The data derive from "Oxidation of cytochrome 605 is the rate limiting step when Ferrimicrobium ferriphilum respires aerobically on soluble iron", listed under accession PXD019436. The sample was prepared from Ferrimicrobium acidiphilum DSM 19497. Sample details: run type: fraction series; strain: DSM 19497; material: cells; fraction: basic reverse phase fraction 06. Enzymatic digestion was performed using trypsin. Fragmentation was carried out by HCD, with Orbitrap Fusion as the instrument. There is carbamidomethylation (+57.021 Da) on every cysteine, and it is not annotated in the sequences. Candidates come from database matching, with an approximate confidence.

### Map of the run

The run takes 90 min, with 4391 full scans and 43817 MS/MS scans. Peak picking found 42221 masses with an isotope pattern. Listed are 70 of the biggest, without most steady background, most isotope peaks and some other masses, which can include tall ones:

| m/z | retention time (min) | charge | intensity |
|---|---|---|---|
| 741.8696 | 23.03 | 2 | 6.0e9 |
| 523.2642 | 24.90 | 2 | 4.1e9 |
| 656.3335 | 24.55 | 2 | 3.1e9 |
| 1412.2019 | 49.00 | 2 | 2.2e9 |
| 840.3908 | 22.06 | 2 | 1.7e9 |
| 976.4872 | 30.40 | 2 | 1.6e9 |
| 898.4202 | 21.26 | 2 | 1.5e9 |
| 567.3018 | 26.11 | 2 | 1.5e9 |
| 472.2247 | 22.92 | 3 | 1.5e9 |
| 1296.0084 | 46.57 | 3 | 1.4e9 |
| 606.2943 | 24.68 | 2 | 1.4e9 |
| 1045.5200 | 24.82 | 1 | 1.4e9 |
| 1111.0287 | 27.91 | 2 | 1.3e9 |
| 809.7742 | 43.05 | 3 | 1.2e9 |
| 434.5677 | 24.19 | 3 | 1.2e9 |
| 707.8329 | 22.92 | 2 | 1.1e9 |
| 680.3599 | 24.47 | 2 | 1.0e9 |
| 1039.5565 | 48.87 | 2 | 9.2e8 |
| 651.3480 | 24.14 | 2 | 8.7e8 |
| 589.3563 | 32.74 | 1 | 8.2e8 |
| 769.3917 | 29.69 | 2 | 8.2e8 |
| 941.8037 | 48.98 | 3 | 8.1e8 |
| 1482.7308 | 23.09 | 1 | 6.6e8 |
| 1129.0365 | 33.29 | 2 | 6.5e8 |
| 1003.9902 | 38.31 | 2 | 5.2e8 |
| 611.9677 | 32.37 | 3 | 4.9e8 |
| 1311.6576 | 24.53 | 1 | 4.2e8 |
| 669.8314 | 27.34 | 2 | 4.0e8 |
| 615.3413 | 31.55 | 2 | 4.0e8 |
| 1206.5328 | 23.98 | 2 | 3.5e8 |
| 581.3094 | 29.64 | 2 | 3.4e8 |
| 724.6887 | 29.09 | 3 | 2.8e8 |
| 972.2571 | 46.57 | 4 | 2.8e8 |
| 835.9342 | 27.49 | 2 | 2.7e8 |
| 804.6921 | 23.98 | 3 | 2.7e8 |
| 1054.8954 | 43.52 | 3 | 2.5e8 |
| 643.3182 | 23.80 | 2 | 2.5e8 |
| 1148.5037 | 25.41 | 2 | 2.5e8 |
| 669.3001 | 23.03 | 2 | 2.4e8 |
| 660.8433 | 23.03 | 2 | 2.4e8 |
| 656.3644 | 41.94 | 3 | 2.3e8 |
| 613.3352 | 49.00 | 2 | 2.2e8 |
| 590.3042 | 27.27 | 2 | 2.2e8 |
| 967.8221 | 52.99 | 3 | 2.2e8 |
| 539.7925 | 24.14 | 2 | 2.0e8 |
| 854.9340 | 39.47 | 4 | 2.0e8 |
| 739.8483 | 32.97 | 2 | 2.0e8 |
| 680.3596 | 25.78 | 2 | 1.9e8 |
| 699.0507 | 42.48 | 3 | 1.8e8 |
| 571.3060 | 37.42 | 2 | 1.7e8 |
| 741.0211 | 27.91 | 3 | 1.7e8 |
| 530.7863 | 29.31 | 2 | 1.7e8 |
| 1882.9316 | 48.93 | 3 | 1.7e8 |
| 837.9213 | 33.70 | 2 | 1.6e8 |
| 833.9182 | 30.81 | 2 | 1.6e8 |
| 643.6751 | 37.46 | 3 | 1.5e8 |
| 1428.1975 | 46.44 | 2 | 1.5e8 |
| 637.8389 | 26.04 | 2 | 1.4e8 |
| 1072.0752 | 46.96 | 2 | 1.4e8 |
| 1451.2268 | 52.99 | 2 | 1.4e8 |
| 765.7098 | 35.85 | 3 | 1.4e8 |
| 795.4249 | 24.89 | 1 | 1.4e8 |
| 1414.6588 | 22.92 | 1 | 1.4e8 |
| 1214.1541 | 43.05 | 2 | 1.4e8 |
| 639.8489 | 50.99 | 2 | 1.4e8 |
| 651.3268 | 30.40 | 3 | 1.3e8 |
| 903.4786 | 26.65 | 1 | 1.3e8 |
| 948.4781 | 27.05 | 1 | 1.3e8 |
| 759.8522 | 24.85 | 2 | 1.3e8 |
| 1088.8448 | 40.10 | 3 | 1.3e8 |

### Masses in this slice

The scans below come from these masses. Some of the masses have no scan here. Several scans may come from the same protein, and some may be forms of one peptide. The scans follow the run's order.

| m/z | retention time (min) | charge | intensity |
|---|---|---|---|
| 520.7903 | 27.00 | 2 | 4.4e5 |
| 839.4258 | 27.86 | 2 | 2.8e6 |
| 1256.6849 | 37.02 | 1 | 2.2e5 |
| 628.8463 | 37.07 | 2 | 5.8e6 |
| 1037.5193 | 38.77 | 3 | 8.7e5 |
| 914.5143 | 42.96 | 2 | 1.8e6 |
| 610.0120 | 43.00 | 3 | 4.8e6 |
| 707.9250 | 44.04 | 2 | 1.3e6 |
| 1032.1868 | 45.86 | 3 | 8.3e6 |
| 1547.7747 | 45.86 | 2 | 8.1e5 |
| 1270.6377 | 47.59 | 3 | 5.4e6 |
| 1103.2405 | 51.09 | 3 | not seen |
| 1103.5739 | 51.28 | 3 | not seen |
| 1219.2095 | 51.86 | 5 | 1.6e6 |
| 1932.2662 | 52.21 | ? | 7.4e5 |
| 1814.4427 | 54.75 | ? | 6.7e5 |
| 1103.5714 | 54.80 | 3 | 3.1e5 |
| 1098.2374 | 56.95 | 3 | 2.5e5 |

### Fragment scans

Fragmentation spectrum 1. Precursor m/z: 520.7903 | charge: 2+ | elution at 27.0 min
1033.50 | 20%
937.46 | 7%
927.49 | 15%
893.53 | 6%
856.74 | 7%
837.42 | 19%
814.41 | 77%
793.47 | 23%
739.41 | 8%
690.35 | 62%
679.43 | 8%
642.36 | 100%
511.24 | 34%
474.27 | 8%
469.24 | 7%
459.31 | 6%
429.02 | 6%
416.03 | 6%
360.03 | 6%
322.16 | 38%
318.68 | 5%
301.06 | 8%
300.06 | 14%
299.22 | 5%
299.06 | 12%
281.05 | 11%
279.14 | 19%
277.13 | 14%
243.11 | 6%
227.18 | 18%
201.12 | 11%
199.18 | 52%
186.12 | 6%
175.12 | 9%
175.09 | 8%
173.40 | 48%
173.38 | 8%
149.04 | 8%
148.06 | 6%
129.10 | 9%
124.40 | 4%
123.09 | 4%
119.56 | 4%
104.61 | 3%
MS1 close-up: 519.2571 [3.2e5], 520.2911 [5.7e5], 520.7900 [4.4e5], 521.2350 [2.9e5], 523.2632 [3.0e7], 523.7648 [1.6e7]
Top hit: LLGDPEQIR
Match confidence: 0.75
Other contenders: nothing close
Protein: histidine kinase (arlS1, A0A0D8FXY9), if the peptide is right
Annotated peaks:
175.12,y1
199.18,a2
227.18,b2
642.36,y5
814.41,y7
927.49,y8

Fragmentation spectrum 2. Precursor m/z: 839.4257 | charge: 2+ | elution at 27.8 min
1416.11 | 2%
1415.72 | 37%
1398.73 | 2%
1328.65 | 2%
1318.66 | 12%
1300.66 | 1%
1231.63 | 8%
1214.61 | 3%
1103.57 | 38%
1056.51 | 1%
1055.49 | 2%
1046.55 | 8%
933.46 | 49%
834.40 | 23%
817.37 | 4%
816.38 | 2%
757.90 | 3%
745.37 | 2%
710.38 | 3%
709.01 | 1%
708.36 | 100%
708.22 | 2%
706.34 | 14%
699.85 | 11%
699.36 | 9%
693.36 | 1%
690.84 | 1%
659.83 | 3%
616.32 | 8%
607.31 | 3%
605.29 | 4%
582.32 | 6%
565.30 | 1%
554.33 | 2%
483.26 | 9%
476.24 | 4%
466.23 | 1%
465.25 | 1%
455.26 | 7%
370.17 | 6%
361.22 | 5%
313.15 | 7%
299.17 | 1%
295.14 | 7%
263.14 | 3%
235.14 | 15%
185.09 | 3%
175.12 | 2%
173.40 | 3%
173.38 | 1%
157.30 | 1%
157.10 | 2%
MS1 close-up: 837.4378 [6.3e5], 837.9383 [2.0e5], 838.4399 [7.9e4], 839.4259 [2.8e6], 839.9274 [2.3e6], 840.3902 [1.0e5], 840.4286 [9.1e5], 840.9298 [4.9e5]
Top hit: YVPSQGIVQTEDSVR
Match confidence: 0.99
Other contenders: nothing close
Protein: histidine kinase (arlS1, A0A0D8FXY9)
Annotated peaks:
157.10,internal-PS-CO
175.12,y1
185.09,internal-PS
235.14,a2
263.14,b2
295.14,internal-PSQ-H2O
313.15,internal-PSQ
361.22,y3
370.17,internal-PSQG
476.24,y4
483.26,internal-PSQGI
582.32,internal-PSQGIV
605.29,y5
607.31,y11-H2O^2
616.32,y11^2
659.83,y12^2
699.36,y13-H2O^2
699.85,y13-NH3^2
706.34,y6
708.36,y13^2
757.90,y14^2
816.38,y7-H2O
817.37,y7-NH3
834.40,y7
933.46,y8
1046.55,y9
1103.57,y10
1214.61,y11-NH3
1231.63,y11
1300.66,y12-H2O
1318.66,y12
1415.72,y13

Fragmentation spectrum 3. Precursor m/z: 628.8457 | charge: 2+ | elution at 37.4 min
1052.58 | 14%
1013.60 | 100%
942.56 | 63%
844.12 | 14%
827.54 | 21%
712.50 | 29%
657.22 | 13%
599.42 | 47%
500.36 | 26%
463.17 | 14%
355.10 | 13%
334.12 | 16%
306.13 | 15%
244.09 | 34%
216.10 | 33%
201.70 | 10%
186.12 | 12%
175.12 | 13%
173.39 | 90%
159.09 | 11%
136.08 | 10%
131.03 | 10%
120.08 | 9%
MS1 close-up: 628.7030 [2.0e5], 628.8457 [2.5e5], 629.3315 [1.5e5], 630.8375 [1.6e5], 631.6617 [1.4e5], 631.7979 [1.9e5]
Top hit: NEADDIVLLVR
Match confidence: 0.99
Other contenders: nothing close
Protein: histidine kinase (arlS1, A0A0D8FXY9)
Annotated peaks:
175.12,y1
216.10,a2
244.09,b2
500.36,y4
599.42,y5
712.50,y6
827.54,y7
942.56,y8
1013.60,y9

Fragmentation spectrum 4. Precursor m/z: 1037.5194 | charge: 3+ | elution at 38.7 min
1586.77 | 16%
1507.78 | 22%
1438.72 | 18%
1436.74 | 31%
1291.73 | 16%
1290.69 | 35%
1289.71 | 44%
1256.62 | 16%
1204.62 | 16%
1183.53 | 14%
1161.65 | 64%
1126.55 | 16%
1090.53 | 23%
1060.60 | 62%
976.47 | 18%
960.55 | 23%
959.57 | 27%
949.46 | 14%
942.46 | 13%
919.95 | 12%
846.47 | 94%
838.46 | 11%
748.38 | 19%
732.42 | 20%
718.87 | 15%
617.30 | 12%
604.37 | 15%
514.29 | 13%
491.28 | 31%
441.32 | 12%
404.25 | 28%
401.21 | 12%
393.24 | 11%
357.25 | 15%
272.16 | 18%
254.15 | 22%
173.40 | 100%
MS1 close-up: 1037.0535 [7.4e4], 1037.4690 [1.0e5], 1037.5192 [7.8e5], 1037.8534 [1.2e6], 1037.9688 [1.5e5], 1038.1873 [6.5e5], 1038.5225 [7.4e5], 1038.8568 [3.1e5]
Top hit: ISAIEAYNNLNATNNAM[Oxidation]QTTINQLSSGLK
Match confidence: 0.99
Other contenders: nothing close
Protein: Flagellin (hag, A0A0D8FYD3)
Annotated peaks:
254.15,b3-H2O
272.16,b3
404.25,y4
491.28,y5
514.29,b5
604.37,y6
718.87,y13^2
732.42,y7
748.38,b7
846.47,y8
976.47,b9
1060.60,y10
1161.65,y11
1256.62,b12-H2O
1289.71,y12
1436.74,y13
1507.78,y14

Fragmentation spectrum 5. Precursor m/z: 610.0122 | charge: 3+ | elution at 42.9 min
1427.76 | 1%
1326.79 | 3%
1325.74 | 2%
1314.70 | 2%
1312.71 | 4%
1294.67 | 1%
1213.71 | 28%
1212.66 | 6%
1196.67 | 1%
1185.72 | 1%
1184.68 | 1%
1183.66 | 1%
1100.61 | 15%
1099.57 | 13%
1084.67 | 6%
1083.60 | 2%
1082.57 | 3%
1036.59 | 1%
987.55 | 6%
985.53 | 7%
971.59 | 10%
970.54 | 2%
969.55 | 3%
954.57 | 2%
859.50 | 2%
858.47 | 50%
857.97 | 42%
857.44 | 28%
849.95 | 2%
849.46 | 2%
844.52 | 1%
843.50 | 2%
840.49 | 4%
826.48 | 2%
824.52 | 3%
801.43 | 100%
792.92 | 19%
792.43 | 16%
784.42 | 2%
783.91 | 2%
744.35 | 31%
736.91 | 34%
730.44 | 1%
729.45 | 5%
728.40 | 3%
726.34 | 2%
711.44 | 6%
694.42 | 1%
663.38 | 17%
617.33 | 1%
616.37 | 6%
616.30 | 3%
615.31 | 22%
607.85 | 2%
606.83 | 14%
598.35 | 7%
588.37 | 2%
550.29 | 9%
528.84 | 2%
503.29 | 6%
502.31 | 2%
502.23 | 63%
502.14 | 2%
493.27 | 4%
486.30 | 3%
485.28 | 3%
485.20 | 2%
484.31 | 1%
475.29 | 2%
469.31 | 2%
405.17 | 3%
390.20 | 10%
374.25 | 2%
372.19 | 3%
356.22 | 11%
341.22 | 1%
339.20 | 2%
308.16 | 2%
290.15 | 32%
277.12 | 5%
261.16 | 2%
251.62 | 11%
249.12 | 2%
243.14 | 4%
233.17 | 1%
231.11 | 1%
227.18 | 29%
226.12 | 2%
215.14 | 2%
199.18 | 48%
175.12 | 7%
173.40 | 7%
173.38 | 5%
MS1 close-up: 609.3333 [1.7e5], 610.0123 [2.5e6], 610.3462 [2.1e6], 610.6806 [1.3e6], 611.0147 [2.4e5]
Top hit: ILEFLLNKLEIPDDR
Match confidence: 0.99
Other contenders: nothing close
Protein: Histidine--tRNA ligase (hisS, A0A0D8FTV4)
Annotated peaks:
175.12,y1
199.18,a2
227.18,b2
233.17,internal-FL-CO
249.12,internal-EF-CO
251.62,y4^2
261.16,internal-FL
277.12,internal-EF
290.15,y2
308.16,y5^2
341.22,internal-LLN
356.22,b3
372.19,internal-LEF-H2O
374.25,internal-FLL
390.20,internal-LEF
405.17,y3
475.29,a4
485.20,y4-NH3
485.28,b4-H2O
486.30,b8^2
493.27,y8^2
502.23,y4
503.29,b4
550.29,y9^2
588.37,a5
606.83,y10^2
615.31,y5
616.37,b5
663.38,y11^2
711.44,b6-H2O
726.34,y6-H2O
728.40,y12-NH3^2
729.45,b6
736.91,y12^2
744.35,y6
792.43,y13-H2O^2
792.92,y13-NH3^2
801.43,y13^2
843.50,b7
849.46,y14-NH3^2
857.44,y7
857.97,y14^2
858.47,y14^2 M+1
954.57,b8-NH3
971.59,b8
985.53,y8
1084.67,b9
1099.57,y9
1212.66,y10
1213.71,b10
1325.74,y11

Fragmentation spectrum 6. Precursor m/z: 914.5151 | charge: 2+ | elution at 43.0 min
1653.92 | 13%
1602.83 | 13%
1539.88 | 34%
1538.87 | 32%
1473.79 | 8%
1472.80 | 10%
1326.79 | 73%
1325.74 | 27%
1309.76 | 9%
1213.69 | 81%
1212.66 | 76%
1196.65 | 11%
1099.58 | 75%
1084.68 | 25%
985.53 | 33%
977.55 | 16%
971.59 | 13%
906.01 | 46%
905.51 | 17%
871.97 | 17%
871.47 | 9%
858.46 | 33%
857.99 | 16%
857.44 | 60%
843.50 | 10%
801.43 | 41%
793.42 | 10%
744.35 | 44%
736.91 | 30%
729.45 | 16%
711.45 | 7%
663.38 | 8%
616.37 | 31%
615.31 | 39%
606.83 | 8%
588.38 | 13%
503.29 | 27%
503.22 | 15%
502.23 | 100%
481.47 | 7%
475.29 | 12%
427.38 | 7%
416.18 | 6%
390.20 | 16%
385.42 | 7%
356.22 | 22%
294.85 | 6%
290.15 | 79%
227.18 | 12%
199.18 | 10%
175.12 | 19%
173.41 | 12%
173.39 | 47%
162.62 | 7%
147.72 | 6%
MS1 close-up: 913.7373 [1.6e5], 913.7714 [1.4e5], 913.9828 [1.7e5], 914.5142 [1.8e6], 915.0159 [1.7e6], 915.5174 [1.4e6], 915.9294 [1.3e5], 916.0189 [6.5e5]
Same neutral mass as scan 5, at another charge and at about the same time. The peaks in common include that scan's y8, y9, y10, y10^2, y11, y11^2, y12^2 and y13^2.
Top hit: ILEFLLNKLEIPDDR
Match confidence: 0.99
Other contenders: nothing close
Protein: Histidine--tRNA ligase (hisS, A0A0D8FTV4)
Annotated peaks:
175.12,y1
199.18,a2
227.18,b2
290.15,y2
356.22,b3
390.20,internal-LEF
475.29,a4
502.23,y4
503.29,b4
588.38,a5
606.83,y10^2
615.31,y5
616.37,b5
663.38,y11^2
711.45,b6-H2O
729.45,b6
736.91,y12^2
744.35,y6
801.43,y13^2
843.50,b7
857.44,y7
905.51,precursor-H2O^2
906.01,precursor-NH3^2
971.59,b8
985.53,y8
1084.68,b9
1099.58,y9
1212.66,y10
1325.74,y11
1326.79,b11
1472.80,y12
1538.87,b13
1539.88,b13 M+1
1653.92,b14

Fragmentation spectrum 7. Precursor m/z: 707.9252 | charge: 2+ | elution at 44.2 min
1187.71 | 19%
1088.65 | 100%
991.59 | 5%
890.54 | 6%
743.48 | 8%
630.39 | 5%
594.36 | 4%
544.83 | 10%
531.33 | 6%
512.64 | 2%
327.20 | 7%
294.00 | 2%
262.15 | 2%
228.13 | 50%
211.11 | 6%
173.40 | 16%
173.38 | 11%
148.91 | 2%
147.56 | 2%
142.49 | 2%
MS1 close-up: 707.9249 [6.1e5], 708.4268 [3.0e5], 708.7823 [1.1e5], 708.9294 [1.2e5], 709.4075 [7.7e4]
Top hit: VQVPTFLVGVLSR
Match confidence: 0.99
Other contenders: nothing close
Protein: histidine kinase (arlS1, A0A0D8FXY9)
Annotated peaks:
211.11,b2-NH3
228.13,b2
262.15,y2
327.20,b3
531.33,y5
544.83,y10^2
594.36,y11^2
630.39,y6
743.48,y7
890.54,y8
991.59,y9
1088.65,y10
1187.71,y11

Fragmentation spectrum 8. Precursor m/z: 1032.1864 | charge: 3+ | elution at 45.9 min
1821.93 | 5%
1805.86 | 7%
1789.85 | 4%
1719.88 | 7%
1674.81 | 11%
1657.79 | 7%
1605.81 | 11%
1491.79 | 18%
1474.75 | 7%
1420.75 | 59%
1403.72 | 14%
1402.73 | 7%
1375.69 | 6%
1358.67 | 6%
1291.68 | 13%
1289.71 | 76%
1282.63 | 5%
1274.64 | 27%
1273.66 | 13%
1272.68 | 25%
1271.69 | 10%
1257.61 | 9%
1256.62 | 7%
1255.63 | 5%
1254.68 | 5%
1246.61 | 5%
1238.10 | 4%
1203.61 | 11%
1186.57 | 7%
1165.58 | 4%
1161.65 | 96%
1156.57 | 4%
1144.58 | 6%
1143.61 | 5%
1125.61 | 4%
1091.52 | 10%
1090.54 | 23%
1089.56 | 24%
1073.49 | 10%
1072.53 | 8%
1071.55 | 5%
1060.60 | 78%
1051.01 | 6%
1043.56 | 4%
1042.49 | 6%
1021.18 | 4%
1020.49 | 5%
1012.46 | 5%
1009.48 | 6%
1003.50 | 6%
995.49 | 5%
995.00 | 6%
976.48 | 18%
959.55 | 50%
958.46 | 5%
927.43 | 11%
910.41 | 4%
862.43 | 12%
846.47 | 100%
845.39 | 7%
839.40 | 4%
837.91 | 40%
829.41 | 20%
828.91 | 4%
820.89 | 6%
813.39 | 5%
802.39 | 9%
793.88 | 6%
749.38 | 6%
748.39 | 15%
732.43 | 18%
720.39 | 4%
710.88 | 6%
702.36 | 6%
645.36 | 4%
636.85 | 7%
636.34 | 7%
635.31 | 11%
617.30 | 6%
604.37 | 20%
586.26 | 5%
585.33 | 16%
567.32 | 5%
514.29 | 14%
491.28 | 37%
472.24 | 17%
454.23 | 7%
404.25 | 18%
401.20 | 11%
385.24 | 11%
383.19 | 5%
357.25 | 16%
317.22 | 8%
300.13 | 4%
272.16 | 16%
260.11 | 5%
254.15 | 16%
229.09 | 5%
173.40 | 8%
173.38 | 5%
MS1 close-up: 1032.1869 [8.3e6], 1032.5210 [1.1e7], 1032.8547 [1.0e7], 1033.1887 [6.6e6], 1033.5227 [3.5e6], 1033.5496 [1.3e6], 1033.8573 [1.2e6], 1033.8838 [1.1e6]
Against scan 4, the neutral mass is about 16.00 Da lighter. The peaks in common include that scan's y4, y5, y6, y7, y8, y10, y11 and y12. Shifted by that mass, divided by the ion's charge: that scan's y13 to 1420.75, y13^2 to 710.88, y14 to 1491.79.
Top hit: ISAIEAYNNLNATNNAMQTTINQLSSGLK
Match confidence: 0.99
Other contenders: nothing close
Protein: Flagellin (hag, A0A0D8FYD3)
Annotated peaks:
229.09,internal-NN
254.15,b3-H2O
260.11,internal-MQ
272.16,b3
300.13,internal-NNA
317.22,y3
357.25,a4
385.24,b4
404.25,y4
491.28,y5
514.29,b5
567.32,b6-H2O
585.33,b6
604.37,y6
645.36,y12^2
702.36,y13-NH3^2
710.88,y13^2
720.39,a7
732.43,y7
748.39,b7
846.47,y8
862.43,b8
958.46,b9-H2O
959.55,y9
976.48,b9
995.00,y19-NH3^2
1003.50,y19^2
1043.56,y10-NH3
1060.60,y10
1071.55,b10-H2O
1072.53,b10-NH3
1089.56,b10
1161.65,y11
1165.58,y22-NH3^2
1186.57,b11-NH3
1203.61,b11
1246.61,y23-H2O^2
1255.63,y23^2
1256.62,b12-H2O
1257.61,b12-NH3
1271.69,y12-H2O
1272.68,y12-NH3
1274.64,b12
1282.63,y24-NH3^2
1289.71,y12
1358.67,b13-NH3
1375.69,b13
1402.73,y13-H2O
1403.72,y13-NH3
1420.75,y13
1474.75,y14-NH3
1491.79,y14
1605.81,y15
1657.79,b16-NH3
1674.81,b16
1719.88,y16
1805.86,b17

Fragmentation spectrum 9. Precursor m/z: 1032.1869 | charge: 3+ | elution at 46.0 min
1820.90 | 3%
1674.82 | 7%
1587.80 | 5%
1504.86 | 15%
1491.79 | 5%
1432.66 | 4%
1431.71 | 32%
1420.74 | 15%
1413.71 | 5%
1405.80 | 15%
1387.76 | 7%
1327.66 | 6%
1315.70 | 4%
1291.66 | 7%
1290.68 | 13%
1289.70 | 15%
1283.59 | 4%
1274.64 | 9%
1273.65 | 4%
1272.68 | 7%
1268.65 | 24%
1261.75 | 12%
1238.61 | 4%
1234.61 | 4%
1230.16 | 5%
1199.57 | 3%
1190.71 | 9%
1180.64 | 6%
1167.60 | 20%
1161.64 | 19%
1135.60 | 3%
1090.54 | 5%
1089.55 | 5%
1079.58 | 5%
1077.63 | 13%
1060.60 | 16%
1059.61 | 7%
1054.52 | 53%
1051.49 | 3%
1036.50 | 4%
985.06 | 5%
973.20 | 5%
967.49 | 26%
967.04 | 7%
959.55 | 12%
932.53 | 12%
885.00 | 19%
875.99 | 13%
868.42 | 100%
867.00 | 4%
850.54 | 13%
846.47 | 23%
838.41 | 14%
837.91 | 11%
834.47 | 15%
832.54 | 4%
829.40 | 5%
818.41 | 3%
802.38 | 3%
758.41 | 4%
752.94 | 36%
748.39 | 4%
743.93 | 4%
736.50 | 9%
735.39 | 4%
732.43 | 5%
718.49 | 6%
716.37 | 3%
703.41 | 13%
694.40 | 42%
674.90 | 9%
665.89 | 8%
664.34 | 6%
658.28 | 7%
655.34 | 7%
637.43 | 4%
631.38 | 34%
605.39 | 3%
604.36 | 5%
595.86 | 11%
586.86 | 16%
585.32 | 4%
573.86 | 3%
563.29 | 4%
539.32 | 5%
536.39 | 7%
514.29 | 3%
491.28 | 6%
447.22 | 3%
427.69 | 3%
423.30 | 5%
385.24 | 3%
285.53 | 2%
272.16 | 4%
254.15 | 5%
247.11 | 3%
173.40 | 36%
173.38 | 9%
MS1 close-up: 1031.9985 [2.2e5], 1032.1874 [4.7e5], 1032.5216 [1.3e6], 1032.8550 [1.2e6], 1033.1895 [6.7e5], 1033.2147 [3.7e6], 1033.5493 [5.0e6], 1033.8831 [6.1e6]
The same precursor as scan 8 and at about the same time. Shared peaks include that scan's y7, y8, y9, y10, y11, y12, y13 and y14.
Top hit: ISAIEAYNNLNATNNAMQTTINQLSSGLK
Match confidence: 0.99
Other contenders: nothing close
Protein: Flagellin (hag, A0A0D8FYD3)
Annotated peaks:
254.15,b3-H2O
272.16,b3
385.24,b4
491.28,y5
514.29,b5
585.32,b6
604.36,y6
732.43,y7
748.39,b7
846.47,y8
959.55,y9
1060.60,y10
1089.55,b10
1161.64,y11
1272.68,y12-NH3
1274.64,b12
1289.70,y12
1420.74,y13
1491.79,y14
1587.80,y15-H2O
1674.82,b16
1820.90,y17

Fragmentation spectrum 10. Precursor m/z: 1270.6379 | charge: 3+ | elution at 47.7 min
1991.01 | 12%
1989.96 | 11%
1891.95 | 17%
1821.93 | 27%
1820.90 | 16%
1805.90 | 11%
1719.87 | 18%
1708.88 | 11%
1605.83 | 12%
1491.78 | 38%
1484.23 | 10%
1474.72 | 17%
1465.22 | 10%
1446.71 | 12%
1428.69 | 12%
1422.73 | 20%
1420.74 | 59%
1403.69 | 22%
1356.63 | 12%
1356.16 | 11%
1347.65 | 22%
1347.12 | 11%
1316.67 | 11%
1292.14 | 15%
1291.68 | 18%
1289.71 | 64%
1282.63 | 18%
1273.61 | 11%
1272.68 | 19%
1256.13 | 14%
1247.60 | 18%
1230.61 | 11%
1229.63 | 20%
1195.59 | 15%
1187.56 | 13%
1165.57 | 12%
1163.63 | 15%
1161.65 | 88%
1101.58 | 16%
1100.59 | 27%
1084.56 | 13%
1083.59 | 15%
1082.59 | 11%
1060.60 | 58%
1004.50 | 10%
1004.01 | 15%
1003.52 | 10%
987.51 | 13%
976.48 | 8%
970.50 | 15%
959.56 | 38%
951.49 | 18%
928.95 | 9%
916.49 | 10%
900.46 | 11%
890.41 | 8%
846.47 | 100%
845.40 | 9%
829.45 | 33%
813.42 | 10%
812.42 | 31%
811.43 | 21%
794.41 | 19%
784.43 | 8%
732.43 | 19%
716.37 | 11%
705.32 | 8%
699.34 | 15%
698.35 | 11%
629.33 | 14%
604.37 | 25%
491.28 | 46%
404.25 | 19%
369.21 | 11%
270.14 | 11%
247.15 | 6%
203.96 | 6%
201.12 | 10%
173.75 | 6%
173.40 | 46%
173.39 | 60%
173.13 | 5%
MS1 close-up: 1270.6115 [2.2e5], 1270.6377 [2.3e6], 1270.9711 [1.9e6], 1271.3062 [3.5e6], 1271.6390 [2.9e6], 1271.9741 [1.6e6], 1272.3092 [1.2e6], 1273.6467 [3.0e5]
Against scan 9, this peptide measures about 715.35 Da heavier. The peaks in common include scan 9's y8, y9, y10, y11, y12, y13, y14 and y17. Moved by the same mass: scan 9's b3 to 987.51 (b10 here), b4 to 1100.59 (b11 here), b5 to 1229.63 (b12 here), b12 to 1989.96 (b19 here).
Top hit: SLSVNTNISAIEAYNNLNATNNAMQTTINQLSSGLK
Match confidence: 0.99
Other contenders: nothing close
Protein: Flagellin (hag, A0A0D8FYD3)
Annotated peaks:
173.13,a2
201.12,b2
270.14,b3-H2O
369.21,b4-H2O
404.25,y4
491.28,y5
604.37,y6
698.35,b7-H2O
699.34,b7-NH3
716.37,b7
732.43,y7
794.41,y15-H2O^2
811.43,b8-H2O
812.42,b8-NH3
829.45,b8
846.47,y8
916.49,b9
959.56,y9
970.50,b10-NH3
987.51,b10
1003.52,y19^2
1060.60,y10
1082.59,b11-H2O
1083.59,b11-NH3
1100.59,b11
1161.65,y11
1165.57,y22-NH3^2
1229.63,b12
1272.68,y12-NH3
1282.63,y24-NH3^2
1289.71,y12
1347.12,y25-NH3^2
1403.69,y26-NH3^2
1420.74,y13
1446.71,b14-NH3
1491.78,y14
1605.83,y15
1719.87,y16
1820.90,y17
1891.95,y18
1989.96,b19

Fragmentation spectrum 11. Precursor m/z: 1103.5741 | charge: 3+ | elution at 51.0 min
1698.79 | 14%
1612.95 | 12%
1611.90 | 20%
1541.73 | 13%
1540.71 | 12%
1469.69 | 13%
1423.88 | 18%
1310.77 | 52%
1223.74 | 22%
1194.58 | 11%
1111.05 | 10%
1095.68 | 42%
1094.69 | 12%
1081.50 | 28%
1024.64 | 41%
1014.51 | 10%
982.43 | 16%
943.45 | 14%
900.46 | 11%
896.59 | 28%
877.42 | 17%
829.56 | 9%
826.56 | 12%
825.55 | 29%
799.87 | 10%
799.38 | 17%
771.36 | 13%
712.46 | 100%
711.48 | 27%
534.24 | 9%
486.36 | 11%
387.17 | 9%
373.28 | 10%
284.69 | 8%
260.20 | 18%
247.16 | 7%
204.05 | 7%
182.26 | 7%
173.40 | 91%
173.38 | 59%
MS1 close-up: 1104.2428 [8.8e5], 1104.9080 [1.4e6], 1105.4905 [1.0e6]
Top hit: AMTTFSSQQVLM[Oxidation]QAGVGMLSQAQALPQ[Deamidated]LILK at M+1
Match confidence: 0.90
Other contenders: nothing close
Protein: Flagellin (hag, A0A0D8FYD3)
Annotated peaks:
260.20,y2
373.28,y3
387.17,b4-H2O
486.36,y4
534.24,b5-H2O
712.46,y6
825.55,y7
896.59,y8
982.43,b9
1024.64,y9
1081.50,b10
1095.68,y10
1194.58,b11
1223.74,y11
1310.77,y12
1469.69,b13
1540.71,b14
1611.90,y15

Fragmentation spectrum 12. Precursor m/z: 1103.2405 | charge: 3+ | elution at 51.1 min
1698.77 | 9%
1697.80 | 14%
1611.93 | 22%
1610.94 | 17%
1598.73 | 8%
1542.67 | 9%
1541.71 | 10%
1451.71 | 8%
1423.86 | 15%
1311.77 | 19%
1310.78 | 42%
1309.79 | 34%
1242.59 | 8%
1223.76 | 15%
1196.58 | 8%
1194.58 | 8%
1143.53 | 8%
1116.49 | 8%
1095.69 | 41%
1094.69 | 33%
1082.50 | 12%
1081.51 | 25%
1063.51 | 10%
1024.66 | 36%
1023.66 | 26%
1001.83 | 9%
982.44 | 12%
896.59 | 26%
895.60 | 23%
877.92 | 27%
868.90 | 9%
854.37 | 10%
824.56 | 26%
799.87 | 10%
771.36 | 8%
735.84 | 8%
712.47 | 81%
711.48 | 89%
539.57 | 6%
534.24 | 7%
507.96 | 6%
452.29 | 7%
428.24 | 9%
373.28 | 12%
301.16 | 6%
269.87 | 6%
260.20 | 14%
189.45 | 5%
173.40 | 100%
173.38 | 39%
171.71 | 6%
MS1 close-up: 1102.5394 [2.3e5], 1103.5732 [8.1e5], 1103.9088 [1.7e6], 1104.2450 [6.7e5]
Top hit: AMTTFSSQQVLM[Oxidation]Q[Deamidated]AGVGMLSQAQALPQLILK
Match confidence: 0.90
Other contenders: nothing close
Protein: Flagellin (hag, A0A0D8FYD3)
Annotated peaks:
260.20,y2
373.28,y3
452.29,internal-LPQL
534.24,b5-H2O
711.48,y6
824.56,y7
854.37,b8
895.60,y8
982.44,b9
1023.66,y9
1081.51,b10
1094.69,y10
1095.69,y10 M+1
1194.58,b11
1309.79,y12
1310.78,y12 M+1
1541.71,b14
1598.73,b15
1610.94,y15
1611.93,y15 M+1
1697.80,b16

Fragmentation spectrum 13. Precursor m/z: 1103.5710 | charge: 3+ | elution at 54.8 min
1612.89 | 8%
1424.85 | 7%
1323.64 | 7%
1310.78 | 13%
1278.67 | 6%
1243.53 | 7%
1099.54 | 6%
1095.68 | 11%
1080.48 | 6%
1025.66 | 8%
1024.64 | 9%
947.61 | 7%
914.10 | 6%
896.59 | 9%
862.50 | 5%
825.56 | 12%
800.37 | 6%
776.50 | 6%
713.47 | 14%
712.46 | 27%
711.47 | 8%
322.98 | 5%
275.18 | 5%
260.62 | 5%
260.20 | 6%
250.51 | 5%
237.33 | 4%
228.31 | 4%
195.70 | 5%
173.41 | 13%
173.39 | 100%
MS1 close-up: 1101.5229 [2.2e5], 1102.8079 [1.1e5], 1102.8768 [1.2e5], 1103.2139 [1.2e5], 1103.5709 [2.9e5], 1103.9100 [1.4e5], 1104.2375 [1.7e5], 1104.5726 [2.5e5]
Top hit: AM[Oxidation]TTFSSQQVLMQ[Deamidated]AGVGMLSQAQALPQ[Deamidated]LILK
Match confidence: 0.15
Other contenders: AM[Oxidation]TTFSSQQ[Deamidated]VLMQAGVGMLSQAQALPQ[Deamidated]LILK, 0.15; AM[Oxidation]TTFSSQ[Deamidated]QVLMQAGVGMLSQAQALPQ[Deamidated]LILK, 0.15
Protein: Flagellin (hag, A0A0D8FYD3), if the peptide is right
Annotated peaks, taking the likeliest candidate:
260.20,y2
712.46,y6
896.59,y8
1024.64,y9
1080.48,b10-NH3
1095.68,y10
1310.78,y12

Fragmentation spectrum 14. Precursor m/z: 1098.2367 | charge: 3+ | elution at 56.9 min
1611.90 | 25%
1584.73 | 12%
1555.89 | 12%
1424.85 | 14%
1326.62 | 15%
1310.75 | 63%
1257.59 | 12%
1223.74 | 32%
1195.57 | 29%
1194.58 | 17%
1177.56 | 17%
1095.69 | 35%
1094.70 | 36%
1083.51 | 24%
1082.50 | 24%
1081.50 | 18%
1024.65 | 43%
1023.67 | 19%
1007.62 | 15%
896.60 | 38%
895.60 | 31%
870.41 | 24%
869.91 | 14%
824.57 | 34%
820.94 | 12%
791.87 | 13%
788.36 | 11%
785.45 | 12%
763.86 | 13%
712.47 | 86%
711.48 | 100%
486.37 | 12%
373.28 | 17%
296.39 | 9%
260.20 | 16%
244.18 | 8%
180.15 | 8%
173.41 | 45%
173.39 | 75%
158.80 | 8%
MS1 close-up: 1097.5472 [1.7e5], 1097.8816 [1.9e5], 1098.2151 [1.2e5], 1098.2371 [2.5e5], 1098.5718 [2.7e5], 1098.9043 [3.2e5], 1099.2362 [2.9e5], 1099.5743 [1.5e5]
Top hit: AMTTFSSQ[Deamidated]QVLMQAGVGMLSQ[Deamidated]AQALPQLILK
Match confidence: 0.20
Other contenders: AMTTFSSQ[Deamidated]QVLMQAGVGMLSQAQ[Deamidated]ALPQLILK, 0.20; AMTTFSSQQ[Deamidated]VLMQAGVGMLSQ[Deamidated]AQALPQLILK, 0.20; AMTTFSSQQ[Deamidated]VLMQAGVGMLSQAQ[Deamidated]ALPQLILK, 0.15
Protein: Flagellin (hag, A0A0D8FYD3), if the peptide is right
Annotated peaks, taking the likeliest candidate:
260.20,y2
373.28,y3
486.37,y4
711.48,y6
824.57,y7
895.60,y8
1023.67,y9
1082.50,b10
1094.70,y10
1177.56,b11-H2O
1195.57,b11
1223.74,y11
1310.75,y12
1326.62,b12
1611.90,y15

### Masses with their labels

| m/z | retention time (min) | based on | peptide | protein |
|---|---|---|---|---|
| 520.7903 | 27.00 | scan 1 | LLGDPEQIR (uncertain) | arlS1, if the peptide is right |
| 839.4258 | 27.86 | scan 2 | YVPSQGIVQTEDSVR | arlS1 |
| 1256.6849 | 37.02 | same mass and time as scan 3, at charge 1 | NEADDIVLLVR | arlS1 |
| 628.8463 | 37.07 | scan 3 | NEADDIVLLVR | arlS1 |
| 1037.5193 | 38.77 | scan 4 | ISAIEAYNNLNATNNAM[Oxidation]QTTINQLSSGLK | hag |
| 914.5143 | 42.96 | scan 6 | ILEFLLNKLEIPDDR | hisS |
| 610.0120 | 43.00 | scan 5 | ILEFLLNKLEIPDDR | hisS |
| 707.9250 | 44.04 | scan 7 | VQVPTFLVGVLSR | arlS1 |
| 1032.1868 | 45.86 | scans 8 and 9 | ISAIEAYNNLNATNNAMQTTINQLSSGLK | hag |
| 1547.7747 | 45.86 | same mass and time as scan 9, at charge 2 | ISAIEAYNNLNATNNAMQTTINQLSSGLK | hag |
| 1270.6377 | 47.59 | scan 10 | SLSVNTNISAIEAYNNLNATNNAMQTTINQLSSGLK | hag |
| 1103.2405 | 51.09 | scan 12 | AMTTFSSQQVLM[Oxidation]Q[Deamidated]AGVGMLSQAQALPQLILK | hag |
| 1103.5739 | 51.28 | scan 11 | AMTTFSSQQVLM[Oxidation]QAGVGMLSQAQALPQ[Deamidated]LILK at M+1 | hag |
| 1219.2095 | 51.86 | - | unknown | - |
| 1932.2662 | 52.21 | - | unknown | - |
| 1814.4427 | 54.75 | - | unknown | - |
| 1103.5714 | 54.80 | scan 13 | AM[Oxidation]TTFSSQQVLMQ[Deamidated]AGVGMLSQAQALPQ[Deamidated]LILK (only a guess) | hag, if the peptide is right |
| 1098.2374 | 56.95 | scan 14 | AMTTFSSQ[Deamidated]QVLMQAGVGMLSQ[Deamidated]AQALPQLILK (only a guess) | hag, if the peptide is right |

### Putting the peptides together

- Scans 2, 3 and 7: 3 peptides of histidine kinase (arlS1, A0A0D8FXY9). These scans cover residues 71-81, 125-139 and 160-172 of its 524 residues. Scan 1 may belong here too.
- Scans 4, 8, 9, 10, 11 and 12: 3 peptides of Flagellin (hag, A0A0D8FYD3). These scans cover residues 2-37 and 244-274 of its 277 residues. Scans 13 and 14 may belong here too.